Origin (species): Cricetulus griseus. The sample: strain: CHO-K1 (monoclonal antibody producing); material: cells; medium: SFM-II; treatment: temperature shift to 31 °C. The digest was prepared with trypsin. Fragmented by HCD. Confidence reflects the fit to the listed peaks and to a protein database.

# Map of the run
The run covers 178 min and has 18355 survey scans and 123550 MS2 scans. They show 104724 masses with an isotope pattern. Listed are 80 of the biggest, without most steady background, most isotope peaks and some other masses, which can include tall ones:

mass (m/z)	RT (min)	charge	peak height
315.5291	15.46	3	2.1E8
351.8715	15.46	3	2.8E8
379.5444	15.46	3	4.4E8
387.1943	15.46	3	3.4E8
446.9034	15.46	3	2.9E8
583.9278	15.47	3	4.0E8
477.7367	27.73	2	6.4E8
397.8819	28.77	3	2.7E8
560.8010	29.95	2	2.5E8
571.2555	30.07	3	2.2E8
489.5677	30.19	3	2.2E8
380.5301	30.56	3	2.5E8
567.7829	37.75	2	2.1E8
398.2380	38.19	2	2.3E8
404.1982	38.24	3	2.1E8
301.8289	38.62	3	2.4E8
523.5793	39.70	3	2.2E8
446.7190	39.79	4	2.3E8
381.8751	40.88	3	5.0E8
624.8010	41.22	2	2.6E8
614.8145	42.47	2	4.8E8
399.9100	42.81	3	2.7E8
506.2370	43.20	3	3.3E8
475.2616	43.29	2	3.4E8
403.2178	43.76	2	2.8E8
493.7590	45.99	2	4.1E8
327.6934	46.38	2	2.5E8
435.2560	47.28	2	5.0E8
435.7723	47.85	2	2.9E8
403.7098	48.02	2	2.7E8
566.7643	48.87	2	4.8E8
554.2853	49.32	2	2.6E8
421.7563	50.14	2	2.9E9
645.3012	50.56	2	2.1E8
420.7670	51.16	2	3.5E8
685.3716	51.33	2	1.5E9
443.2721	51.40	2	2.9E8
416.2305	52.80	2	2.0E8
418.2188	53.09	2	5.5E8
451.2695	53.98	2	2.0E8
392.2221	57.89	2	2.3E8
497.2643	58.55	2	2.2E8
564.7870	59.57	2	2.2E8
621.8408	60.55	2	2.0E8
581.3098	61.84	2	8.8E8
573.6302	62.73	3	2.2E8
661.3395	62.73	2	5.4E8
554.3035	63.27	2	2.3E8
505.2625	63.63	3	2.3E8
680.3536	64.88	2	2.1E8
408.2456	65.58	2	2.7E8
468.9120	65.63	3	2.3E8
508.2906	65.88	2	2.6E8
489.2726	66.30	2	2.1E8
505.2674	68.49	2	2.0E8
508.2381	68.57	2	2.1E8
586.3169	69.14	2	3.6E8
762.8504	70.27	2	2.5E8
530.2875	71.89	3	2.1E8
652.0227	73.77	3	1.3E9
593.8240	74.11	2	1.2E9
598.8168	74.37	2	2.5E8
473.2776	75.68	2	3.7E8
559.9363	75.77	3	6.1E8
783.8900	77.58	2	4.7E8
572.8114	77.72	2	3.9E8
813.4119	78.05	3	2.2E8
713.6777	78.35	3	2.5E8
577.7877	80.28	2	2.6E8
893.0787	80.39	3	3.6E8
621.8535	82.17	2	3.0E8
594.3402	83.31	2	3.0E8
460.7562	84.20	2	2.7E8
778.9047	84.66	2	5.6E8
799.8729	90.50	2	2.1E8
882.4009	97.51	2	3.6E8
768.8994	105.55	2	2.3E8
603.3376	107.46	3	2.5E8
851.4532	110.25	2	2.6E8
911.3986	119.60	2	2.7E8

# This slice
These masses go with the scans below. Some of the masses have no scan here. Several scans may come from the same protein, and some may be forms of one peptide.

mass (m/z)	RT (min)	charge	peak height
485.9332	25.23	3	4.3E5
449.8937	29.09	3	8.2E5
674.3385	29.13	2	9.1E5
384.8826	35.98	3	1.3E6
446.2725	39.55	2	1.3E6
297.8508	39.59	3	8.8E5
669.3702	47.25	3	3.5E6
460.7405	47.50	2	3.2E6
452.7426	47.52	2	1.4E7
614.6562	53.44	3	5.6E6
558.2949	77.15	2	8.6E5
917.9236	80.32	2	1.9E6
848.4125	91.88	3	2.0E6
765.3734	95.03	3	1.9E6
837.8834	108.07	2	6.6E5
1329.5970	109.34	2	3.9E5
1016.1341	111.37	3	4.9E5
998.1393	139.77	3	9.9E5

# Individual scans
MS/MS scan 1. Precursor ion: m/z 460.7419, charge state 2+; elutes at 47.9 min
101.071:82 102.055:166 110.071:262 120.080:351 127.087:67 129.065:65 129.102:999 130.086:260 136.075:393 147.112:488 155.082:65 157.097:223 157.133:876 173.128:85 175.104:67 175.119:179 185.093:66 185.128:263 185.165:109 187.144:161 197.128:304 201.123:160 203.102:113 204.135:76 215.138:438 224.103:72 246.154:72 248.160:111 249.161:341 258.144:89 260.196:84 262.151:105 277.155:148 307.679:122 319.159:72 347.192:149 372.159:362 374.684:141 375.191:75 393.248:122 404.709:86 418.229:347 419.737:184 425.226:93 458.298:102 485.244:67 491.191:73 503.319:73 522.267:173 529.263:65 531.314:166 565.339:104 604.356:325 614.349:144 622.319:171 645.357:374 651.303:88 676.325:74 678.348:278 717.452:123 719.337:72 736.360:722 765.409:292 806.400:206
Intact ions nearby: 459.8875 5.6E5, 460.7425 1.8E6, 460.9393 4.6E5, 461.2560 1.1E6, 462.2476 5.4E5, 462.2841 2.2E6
Plausible peptides:
  EIM[+15.9949]IAAEK (99%)
Ions assigned: a1 (102.055) | y1-H2O (129.102) | y1-NH3 (130.086) | y1 (147.112) | a2 (215.138) | y2-H2O (258.144) | y3 (347.192) | b3-H2O (372.159) | y4 (418.229) | b4-H2O (485.244) | y5 (531.314) | y6-CH4SO (614.349) | y6 (678.348)

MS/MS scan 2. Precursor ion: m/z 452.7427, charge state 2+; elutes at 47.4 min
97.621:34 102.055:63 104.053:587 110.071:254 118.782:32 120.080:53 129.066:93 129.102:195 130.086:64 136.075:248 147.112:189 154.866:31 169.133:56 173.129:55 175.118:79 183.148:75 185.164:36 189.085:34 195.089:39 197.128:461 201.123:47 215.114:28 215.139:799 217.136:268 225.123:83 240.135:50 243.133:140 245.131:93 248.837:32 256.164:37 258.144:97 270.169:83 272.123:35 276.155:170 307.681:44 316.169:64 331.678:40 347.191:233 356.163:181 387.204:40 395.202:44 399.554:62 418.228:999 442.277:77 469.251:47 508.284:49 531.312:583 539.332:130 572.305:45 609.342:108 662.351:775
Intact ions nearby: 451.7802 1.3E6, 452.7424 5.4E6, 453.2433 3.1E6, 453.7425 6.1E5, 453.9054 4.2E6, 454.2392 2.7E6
Relative to scan 1, the neutral mass is about 16.00 Da lighter. The peaks in common include scan 1's y1, y3, y4 and y5. Moved by the same mass: that scan's y6 to 662.351.
Plausible peptides:
  EIMIAAEK (99%)
Ions assigned: a1 (102.055) | M immonium (104.053) | y1-H2O (129.102) | y1-NH3 (130.086) | y1 (147.112) | a2 (215.139) | int IM-CO (217.136) | b2-H2O (225.123) | b2 (243.133) | int IM (245.131) | int IAA (256.164) | y2-H2O (258.144) | int AAE (272.123) | y2 (276.155) | int MIA (316.169) | y6++ (331.678) | y3 (347.191) | b3-H2O (356.163) | int MIAA (387.204) | y4 (418.228) | b4-H2O (469.251) | y5 (531.312) | y6 (662.351)

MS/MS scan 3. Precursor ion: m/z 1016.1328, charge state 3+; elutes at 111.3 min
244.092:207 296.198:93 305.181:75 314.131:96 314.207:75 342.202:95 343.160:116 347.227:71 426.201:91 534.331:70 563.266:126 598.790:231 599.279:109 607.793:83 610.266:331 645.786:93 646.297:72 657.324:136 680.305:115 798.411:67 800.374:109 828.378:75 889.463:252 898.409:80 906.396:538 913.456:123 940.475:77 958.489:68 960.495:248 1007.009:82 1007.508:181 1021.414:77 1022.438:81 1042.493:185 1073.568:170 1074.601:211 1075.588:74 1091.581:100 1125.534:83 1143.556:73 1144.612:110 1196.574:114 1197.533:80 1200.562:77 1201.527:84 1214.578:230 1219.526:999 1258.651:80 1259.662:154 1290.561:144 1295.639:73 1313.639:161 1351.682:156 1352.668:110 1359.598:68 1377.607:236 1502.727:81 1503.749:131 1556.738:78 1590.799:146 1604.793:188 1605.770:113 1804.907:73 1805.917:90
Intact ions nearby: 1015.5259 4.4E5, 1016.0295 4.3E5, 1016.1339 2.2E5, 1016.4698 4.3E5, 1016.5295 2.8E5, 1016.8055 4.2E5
Plausible peptides:
  LPETETELETAVQDLSAPTDPEC[+57.0215]SQGTK (98%)
Ions assigned: int QD (244.092) | y3 (305.181) | int VQD (343.160) | y11++ (610.266) | y12++ (645.786) | y6 (680.305) | b7 (800.374) | y8 (906.396) | b8 (913.456) | y9 (1021.414) | b9 (1042.493) | b10-H2O (1125.534) | b10 (1143.556) | b11-H2O (1196.574) | y11-H2O (1201.527) | b11 (1214.578) | y11 (1219.526) | y12 (1290.561) | b12-H2O (1295.639) | b12 (1313.639) | y13-H2O (1359.598) | y13 (1377.607) | b14 (1556.738)
Probable co-eluting peptide: LISLTDENALAGNEELTVK [z=2] - b3 (314.207) | y3 (347.227) | y8 (889.463) | y9 (960.495) | y14 (1502.727)

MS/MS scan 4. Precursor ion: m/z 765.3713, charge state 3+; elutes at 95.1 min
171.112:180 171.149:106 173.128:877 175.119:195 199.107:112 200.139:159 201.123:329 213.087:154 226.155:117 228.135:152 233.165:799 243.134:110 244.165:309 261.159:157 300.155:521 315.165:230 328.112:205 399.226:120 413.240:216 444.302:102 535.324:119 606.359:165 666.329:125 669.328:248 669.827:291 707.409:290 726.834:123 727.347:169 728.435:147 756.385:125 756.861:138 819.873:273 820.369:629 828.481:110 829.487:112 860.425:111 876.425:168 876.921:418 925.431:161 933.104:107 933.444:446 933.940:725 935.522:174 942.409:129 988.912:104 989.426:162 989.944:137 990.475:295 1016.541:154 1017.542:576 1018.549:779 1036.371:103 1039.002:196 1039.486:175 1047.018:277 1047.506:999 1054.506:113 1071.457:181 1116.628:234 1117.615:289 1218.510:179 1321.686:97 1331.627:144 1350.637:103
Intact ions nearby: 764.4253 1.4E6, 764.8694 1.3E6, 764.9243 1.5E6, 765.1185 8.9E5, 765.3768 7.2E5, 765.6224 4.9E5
Plausible peptides:
  TVNLN[+0.9840]LWDTAGQEEYDRLR (75%)
  TVNLNLWDTAGQ[+0.9840]EEYDRLR (5%)
Too few site-determining ions to place the modification firmly.
Ions assigned, taking the likeliest candidate: a2 (173.128) | y1 (175.119) | b2 (201.123) | b3 (315.165) | y3 (444.302) | y11++ (669.328) | y11++ iso1 (669.827) | y12++ (726.834) | y13++ (819.873) | y14++ (876.425) | y15-NH3++ (925.431) | y15++ (933.940) | y16++ (990.475) | y17-NH3++ (1039.002) | y17++ (1047.506)

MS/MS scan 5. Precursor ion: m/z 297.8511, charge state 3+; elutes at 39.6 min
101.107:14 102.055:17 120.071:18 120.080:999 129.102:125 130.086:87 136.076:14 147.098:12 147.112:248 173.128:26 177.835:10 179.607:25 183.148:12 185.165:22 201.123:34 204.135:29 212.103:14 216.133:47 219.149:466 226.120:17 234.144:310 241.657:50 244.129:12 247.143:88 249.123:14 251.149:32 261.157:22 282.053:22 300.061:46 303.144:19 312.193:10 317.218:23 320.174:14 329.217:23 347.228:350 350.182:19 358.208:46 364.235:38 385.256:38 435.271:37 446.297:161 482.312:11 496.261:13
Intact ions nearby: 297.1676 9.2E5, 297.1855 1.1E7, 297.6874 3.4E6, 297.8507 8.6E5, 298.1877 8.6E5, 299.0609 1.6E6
Plausible peptides:
  LHLAVPNK (99%)
Ions assigned: K immonium (101.107) | y1-H2O (129.102) | y1-NH3 (130.086) | y1 (147.112) | y3++ (179.607) | y2-NH3 (244.129) | b2 (251.149) | y2 (261.157) | y3 (358.208) | b3 (364.235) | b4 (435.271)

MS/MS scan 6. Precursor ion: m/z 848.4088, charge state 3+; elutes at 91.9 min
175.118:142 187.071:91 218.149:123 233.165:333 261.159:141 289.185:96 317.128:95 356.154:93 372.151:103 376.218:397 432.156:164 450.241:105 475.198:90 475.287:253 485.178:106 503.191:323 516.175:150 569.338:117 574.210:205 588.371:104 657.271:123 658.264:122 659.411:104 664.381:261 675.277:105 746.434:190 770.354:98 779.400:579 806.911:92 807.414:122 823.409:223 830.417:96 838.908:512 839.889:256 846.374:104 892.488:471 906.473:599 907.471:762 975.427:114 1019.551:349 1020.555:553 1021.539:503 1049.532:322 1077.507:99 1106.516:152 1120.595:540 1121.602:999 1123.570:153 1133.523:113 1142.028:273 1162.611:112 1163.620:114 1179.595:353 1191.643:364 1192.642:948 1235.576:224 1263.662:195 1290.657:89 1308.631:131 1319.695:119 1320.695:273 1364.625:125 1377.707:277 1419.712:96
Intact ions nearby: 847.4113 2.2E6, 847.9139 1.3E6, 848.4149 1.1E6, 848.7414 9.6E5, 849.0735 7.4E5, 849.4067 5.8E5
Plausible peptides:
  LFEYRNPGEEEGTEIDTLQFR (90%)
Ions assigned: y1 (175.118) | a2 (233.165) | b2 (261.159) | y3 (450.241) | y5 (664.381) | y6 (779.400) | b6 (823.409) | y7 (892.488) | y8 (1021.539) | y18++ (1077.507) | b9 (1106.516) | y19-NH3++ (1133.523) | y19++ (1142.028) | y10 (1179.595) | b10 (1235.576) | y11-H2O (1290.657) | y11 (1308.631) | b11 (1364.625)
Probable co-eluting peptide: ADMGGAATIC[+57.0215]SAIVSAAK [z=2] - b2 (187.071) | y2 (218.149) | y3 (289.185) | y4 (376.218) | b5 (432.156) | y5 (475.287) | b6 (503.191) | y6 (588.371) | y7 (659.411) | b8 (675.277) | y9 (906.473) | y10 (1019.551) | y11 (1120.595) | y12 (1191.643) | y14 (1319.695)

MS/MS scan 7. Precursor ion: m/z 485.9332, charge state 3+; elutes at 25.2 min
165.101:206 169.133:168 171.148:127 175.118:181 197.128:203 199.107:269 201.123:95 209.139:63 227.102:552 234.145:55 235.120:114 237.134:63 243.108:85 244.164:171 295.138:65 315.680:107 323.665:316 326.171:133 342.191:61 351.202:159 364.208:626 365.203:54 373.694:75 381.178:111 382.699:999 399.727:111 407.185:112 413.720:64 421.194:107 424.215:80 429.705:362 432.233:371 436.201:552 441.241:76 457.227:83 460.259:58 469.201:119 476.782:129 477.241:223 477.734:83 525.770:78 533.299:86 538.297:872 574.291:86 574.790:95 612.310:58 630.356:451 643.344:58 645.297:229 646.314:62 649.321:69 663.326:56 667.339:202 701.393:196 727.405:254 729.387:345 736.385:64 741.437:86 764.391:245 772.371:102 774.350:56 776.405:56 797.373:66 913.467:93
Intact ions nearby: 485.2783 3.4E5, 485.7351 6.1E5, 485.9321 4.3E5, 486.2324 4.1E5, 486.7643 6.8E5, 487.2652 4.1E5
Plausible peptides:
  KREESVPPSSIAR (90%)
Ions assigned: y1 (175.118) | y6++ (315.680) | y7++ (364.208) | b6++ (365.203) | b7++ (413.720) | y5 (533.299) | b5-H2O (612.310) | y6 (630.356) | a6 (701.393) | y7 (727.405) | b6 (729.387)

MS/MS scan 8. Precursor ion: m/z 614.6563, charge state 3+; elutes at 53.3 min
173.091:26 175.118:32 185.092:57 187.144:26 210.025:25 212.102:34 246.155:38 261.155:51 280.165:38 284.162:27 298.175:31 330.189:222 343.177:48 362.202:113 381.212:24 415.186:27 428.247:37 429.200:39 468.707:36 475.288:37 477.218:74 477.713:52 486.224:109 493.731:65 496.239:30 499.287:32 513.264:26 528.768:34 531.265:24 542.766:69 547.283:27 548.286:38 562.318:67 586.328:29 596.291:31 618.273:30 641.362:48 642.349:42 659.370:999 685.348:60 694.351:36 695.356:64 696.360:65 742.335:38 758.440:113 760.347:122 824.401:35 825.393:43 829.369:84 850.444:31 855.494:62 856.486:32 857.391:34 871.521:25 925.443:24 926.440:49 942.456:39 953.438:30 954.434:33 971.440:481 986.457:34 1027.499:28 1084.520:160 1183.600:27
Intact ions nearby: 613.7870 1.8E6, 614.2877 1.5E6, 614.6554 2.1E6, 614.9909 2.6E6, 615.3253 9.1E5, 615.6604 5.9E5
Plausible peptides:
  AASGTKEDPNLVPSITNK (99%)
Ions assigned: y3-NH3++ (173.091) | int PS (185.092) | b3-H2O (212.102) | y2 (261.155) | int PSI-H2O (280.165) | int VPS (284.162) | int PSI (298.175) | y6++ (330.189) | y3 (362.202) | b9++ (429.200) | y4 (475.288) | b10-H2O++ (477.218) | b10-NH3++ (477.713) | b10++ (486.224) | int PSITN (513.264) | b11++ (542.766) | y5 (562.318) | y6-H2O (641.362) | y6-NH3 (642.349) | y6 (659.370) | b8-H2O (742.335) | y7 (758.440) | b8 (760.347) | y16++ (850.444) | b9 (857.391) | y8 (871.521) | b10-H2O (953.438) | b10-H2O iso1 (954.434) | b10 (971.440) | b11 (1084.520) | b12 (1183.600)

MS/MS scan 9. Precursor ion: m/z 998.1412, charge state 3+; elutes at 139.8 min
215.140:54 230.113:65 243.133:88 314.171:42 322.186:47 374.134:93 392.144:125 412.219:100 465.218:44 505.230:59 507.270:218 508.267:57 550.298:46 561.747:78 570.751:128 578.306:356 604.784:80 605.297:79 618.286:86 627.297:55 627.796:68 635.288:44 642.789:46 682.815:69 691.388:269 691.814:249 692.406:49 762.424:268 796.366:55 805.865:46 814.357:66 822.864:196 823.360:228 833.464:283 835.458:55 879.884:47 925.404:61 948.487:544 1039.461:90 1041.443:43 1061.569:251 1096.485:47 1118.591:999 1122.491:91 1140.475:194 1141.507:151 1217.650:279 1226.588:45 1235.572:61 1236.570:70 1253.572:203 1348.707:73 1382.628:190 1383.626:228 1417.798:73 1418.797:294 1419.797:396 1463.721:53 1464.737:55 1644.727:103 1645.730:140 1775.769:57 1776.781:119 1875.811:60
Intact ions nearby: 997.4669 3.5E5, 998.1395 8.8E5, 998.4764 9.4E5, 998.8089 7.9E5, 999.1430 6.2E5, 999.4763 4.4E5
Plausible peptides:
  VDVVHMDENTLEFDMVGIDAAIANAFR (99%)
Ions assigned: int TL (215.140) | int LE (243.133) | b3 (314.171) | y2 (322.186) | int EFD-H2O (374.134) | int EFD (392.144) | int LEFD (505.230) | y4 (507.270) | b5 (550.298) | b10-H2O++ (561.747) | b10++ (570.751) | y5 (578.306) | b11-H2O++ (618.286) | b11++ (627.297) | b11++ iso1 (627.796) | b12-H2O++ (682.815) | y6 (691.388) | b12++ (691.814) | y7 (762.424) | b7 (796.366) | b14-NH3++ (814.357) | b14++ (822.864) | b14++ iso1 (823.360) | y8 (833.464) | b15-NH3++ (879.884) | b8 (925.404) | y9 (948.487) | b9 (1039.461) | y10 (1061.569) | y11 (1118.591) | b10-H2O (1122.491) | y12 (1217.650) | b11-H2O (1235.572) | b11-NH3 (1236.570) | b11 (1253.572) | y13 (1348.707) | b12 (1382.628) | b12 iso1 (1383.626) | y14 (1463.721) | b14 (1644.727) | b14 iso1 (1645.730) | b15 (1775.769) | b15 iso1 (1776.781)

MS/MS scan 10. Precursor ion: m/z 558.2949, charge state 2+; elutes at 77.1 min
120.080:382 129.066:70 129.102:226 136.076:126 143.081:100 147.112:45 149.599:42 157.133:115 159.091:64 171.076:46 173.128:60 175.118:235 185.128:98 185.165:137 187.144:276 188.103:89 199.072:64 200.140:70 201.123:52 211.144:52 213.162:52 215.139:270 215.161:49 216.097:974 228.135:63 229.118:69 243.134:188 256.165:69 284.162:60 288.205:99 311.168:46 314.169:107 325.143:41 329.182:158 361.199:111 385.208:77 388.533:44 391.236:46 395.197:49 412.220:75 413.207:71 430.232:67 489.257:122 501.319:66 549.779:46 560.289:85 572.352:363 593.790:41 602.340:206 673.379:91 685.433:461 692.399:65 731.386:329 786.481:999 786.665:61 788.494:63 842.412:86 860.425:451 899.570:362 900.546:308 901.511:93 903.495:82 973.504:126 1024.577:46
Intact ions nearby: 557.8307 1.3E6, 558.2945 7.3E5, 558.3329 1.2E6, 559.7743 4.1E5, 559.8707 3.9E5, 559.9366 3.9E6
Plausible peptides:
  AALEELQWR (99%)
Ions assigned: b2 (143.081) | W immonium (159.091) | y1 (175.118) | b3 (256.165) | int ALE (314.169) | y2 (361.199) | b4 (385.208) | y3 (489.257) | precursor-NH3++ (549.779) | y4 (602.340) | y5 (731.386) | y6-H2O (842.412) | y6 (860.425) | y7 (973.504)
Probable co-eluting peptide: TNITLANVIR [z=2] - b2 (216.097) | y2 (288.205) | b3 (329.182) | b4 (430.232) | y5 (572.352) | y6 (685.433) | y7 (786.481) | y8 (899.570)

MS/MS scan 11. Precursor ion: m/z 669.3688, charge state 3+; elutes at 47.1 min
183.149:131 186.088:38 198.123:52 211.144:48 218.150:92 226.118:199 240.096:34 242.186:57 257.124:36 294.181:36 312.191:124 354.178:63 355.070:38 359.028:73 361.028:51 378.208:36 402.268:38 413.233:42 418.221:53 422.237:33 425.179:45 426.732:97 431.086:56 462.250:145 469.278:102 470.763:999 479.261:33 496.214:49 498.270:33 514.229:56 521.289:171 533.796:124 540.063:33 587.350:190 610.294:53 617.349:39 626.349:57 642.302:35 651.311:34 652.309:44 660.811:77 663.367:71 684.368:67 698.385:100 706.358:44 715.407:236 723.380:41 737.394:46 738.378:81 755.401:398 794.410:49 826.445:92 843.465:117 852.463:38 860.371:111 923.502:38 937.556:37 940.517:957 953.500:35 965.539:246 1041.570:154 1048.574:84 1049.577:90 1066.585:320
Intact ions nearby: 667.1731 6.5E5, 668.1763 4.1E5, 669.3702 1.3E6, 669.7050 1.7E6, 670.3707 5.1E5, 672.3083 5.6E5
Plausible peptides:
  LKEQGQAPITPQQGQALAK (99%)
Ions assigned: int PI-CO (183.149) | int QG (186.088) | int PQ-CO (198.123) | int PI (211.144) | y2 (218.150) | int PQ (226.118) | b2 (242.186) | int QQ (257.124) | y6++ (294.181) | int PIT (312.191) | int PQQ (354.178) | b7++ (378.208) | y4 (402.268) | b8-NH3++ (418.221) | y8++ (422.237) | b8++ (426.732) | y9-NH3++ (462.250) | y9++ (470.763) | y10++ (521.289) | b10++ (533.796) | y6 (587.350) | int PQQGQA (610.294) | y12-H2O++ (617.349) | y12++ (626.349) | precursor-H2O+++ (663.367) | b6 (684.368) | y7-NH3 (698.385) | y7 (715.407) | b7-H2O (737.394) | b7-NH3 (738.378) | b7 (755.401) | b15-NH3++ (794.410) | y8-NH3 (826.445) | y8 (843.465) | b8 (852.463) | y9-NH3 (923.502) | y9 (940.517) | b9 (965.539) | y10 (1041.570) | b10-H2O (1048.574) | b10-H2O iso1 (1049.577) | b10 (1066.585)

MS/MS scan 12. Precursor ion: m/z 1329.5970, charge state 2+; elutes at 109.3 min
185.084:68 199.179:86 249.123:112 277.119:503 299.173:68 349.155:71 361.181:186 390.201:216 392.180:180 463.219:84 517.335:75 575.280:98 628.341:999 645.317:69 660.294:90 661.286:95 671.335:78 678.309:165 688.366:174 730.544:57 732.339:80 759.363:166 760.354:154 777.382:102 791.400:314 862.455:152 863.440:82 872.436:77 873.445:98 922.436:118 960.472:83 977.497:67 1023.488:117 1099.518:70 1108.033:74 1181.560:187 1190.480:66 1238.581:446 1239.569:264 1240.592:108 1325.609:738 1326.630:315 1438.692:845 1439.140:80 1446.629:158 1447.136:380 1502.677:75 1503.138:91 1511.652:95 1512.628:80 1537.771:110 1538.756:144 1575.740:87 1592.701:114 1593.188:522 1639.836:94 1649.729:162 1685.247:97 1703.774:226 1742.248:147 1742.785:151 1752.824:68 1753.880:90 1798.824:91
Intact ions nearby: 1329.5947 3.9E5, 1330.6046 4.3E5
Plausible peptides: not identified

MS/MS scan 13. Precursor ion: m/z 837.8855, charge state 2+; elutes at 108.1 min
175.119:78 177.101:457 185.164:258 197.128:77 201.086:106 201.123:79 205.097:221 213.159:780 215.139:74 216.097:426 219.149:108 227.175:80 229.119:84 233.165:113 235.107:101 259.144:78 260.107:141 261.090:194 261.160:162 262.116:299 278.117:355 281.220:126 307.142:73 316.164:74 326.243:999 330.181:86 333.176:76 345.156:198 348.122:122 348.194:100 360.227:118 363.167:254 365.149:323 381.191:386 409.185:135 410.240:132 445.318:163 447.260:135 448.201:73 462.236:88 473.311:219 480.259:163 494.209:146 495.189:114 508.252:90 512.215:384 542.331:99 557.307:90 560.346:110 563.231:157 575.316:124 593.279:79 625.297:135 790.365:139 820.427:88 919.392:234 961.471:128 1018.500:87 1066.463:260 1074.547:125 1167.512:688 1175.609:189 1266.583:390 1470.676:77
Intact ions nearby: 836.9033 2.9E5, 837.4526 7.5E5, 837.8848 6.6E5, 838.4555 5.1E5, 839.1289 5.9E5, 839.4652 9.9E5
Plausible peptides:
  GFGFVTFENIDDAKD (99%)
Ions assigned: a2 (177.101) | b2 (205.097) | b3 (262.116) | int FVT-H2O (330.181) | y3 (333.176) | int FVT (348.194) | a4 (381.191) | b4 (409.185) | y4 (448.201) | a5 (480.259) | b5 (508.252) | y5 (563.231) | y7 (790.365) | y8 (919.392) | y9 (1066.463) | y10 (1167.512) | y11 (1266.583) | y13 (1470.676)

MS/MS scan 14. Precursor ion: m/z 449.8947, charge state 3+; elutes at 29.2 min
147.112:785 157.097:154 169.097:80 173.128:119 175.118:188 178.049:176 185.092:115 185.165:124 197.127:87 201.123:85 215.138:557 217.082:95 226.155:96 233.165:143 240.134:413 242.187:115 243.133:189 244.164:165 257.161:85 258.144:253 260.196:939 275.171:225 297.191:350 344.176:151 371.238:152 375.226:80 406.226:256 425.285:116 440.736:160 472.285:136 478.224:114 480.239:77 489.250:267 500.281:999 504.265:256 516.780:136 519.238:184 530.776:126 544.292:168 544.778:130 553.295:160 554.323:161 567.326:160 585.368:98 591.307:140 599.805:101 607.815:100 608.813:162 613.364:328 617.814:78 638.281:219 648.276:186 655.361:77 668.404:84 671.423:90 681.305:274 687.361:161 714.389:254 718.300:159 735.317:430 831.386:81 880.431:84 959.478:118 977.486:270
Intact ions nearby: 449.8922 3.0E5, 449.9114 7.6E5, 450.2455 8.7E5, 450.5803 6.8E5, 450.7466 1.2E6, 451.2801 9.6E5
Plausible peptides:
  RITELSEEDQK (99%)
Ions assigned: y1 (147.112) | y2-H2O (257.161) | y2-NH3 (258.144) | y2 (275.171) | b3 (371.238) | a4 (472.285) | b4 (500.281) | y4 (519.238) | a5 (585.368) | b5 (613.364) | y5 (648.276) | y6 (735.317)

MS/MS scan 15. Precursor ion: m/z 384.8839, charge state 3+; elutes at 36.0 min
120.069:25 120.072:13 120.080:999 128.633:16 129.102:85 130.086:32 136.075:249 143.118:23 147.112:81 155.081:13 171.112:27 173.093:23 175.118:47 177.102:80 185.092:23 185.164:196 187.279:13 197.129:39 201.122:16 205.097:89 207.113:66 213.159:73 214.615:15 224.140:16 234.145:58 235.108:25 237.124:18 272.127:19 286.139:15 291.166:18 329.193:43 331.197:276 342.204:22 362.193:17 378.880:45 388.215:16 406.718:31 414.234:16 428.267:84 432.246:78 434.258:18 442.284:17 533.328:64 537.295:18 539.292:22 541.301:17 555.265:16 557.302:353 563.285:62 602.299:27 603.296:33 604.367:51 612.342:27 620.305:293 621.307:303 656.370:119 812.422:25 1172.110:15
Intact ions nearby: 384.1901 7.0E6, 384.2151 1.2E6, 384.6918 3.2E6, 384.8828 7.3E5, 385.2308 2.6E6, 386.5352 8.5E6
Plausible peptides:
  QLVAEAIHSGK (90%)
Ions assigned: y1-H2O (129.102) | y1-NH3 (130.086) | y1 (147.112) | y4++ (214.615) | b2-H2O (224.140) | y3 (291.166) | y7-H2O++ (362.193) | precursor-H2O+++ (378.880) | y8++ (406.718) | b5 (541.301) | b6 (612.342) | y8 (812.422)
Probable co-eluting peptide: FGMTPSK [z=2] - b2 (205.097) | y2 (234.145) | y3 (331.197) | y4 (432.246) | y5 (563.285) | y6 (620.305)

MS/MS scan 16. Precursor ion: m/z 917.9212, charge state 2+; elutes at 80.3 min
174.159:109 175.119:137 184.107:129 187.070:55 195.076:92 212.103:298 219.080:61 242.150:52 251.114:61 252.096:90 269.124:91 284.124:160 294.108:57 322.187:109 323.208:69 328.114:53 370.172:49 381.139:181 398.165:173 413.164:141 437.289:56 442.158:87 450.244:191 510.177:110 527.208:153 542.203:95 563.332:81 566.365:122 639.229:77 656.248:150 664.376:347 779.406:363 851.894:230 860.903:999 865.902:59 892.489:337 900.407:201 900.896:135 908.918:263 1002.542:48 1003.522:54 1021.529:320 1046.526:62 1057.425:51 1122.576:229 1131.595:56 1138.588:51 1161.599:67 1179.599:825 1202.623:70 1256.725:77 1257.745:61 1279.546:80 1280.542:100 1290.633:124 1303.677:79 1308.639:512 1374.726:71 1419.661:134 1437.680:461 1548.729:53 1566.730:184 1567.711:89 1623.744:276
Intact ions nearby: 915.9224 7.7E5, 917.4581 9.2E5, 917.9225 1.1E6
Relative to scan 6, the neutral mass is about 708.38 Da lighter. Recurring here: scan 6's y1, y3, y5, y6, y7, y8, y10 and y11. Shifted by that mass: that scan's b10 to 527.208 (b5 here), b11 to 656.248 (b6 here).
Plausible peptides:
  NPGEEEGTEIDTLQFR (99%)
Ions assigned: y1 (175.119) | a2 (184.107) | int GE (187.070) | b2-NH3 (195.076) | b2 (212.103) | int LQ (242.150) | b3-H2O (251.114) | b3-NH3 (252.096) | b3 (269.124) | int PGE (284.124) | y2 (322.187) | a4 (370.172) | b4-NH3 (381.139) | b4 (398.165) | int PGEE (413.164) | y3 (450.244) | b5-NH3 (510.177) | b5 (527.208) | y4 (563.332) | b6-NH3 (639.229) | b6 (656.248) | y5 (664.376) | y6 (779.406) | y15-H2O++ (851.894) | y15++ (860.903) | y7 (892.489) | precursor-H2O++ (908.918) | y8-H2O (1003.522) | y8 (1021.529) | y9 (1122.576) | y10 (1179.599) | y11-H2O (1290.633) | y11 (1308.639) | y12-H2O (1419.661) | y12 (1437.680) | y13 (1566.730) | y14 (1623.744)

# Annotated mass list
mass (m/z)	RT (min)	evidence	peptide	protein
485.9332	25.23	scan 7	KREESVPPSSIAR	Gtpbp4
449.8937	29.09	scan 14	RITELSEEDQK	Gtpbp4
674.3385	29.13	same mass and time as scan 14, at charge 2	RITELSEEDQK	Gtpbp4
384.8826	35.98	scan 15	QLVAEAIHSGK	Slc4a1ap
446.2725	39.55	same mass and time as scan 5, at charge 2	LHLAVPNK	Gtpbp4
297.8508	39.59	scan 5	LHLAVPNK	Gtpbp4
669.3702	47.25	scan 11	LKEQGQAPITPQQGQALAK	Rho-related GTP-binding protein RhoG (A0A061IFC2)
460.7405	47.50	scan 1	EIM[+15.9949]IAAEK	Cytochrome c oxidase subunit 5B, mitochondrial (G3H1Q7)
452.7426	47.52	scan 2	EIMIAAEK	Cytochrome c oxidase subunit 5B, mitochondrial (G3H1Q7)
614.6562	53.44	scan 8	AASGTKEDPNLVPSITNK	Cytochrome c oxidase subunit 5B, mitochondrial (G3H1Q7)
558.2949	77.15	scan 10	AALEELQWR	Tubgcp3
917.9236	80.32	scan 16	NPGEEEGTEIDTLQFR	Polr1c
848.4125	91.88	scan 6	LFEYRNPGEEEGTEIDTLQFR	Polr1c
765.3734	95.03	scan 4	TVNLN[+0.9840]LWDTAGQEEYDRLR (uncertain)	Rho-related GTP-binding protein RhoG (A0A061IFC2), if the peptide is right
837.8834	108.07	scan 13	GFGFVTFENIDDAKD	CIRBP
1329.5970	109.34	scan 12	unassigned	-
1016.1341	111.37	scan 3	LPETETELETAVQDLSAPTDPEC[+57.0215]SQGTK	Slc4a1ap
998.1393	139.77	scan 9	VDVVHMDENTLEFDMVGIDAAIANAFR	Polr1c

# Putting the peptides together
- Scans 1, 2 and 8: 2 peptides of Cytochrome c oxidase subunit 5B, mitochondrial (LOC100768321, G3H1Q7). These scans cover residues 50-57 and 69-86 of its 129 residues.
- Scans 3 and 15: 2 peptides of Kanadaptin (Slc4a1ap, G3GW95). These scans cover residues 358-368 and 621-648 of its 742 residues.
- Scans 5, 7 and 14: 3 peptides of Nucleolar GTP-binding protein 1 (Gtpbp4, G3GR93). These scans cover residues 295-305, 360-367 and 554-566 of its 634 residues.
- Scans 6, 9 and 16: 3 peptides of DNA-directed RNA polymerases I and III subunit RPAC1 (Polr1c, A0A061IQH8). These scans cover residues 51-77 and 121-141 of its 346 residues.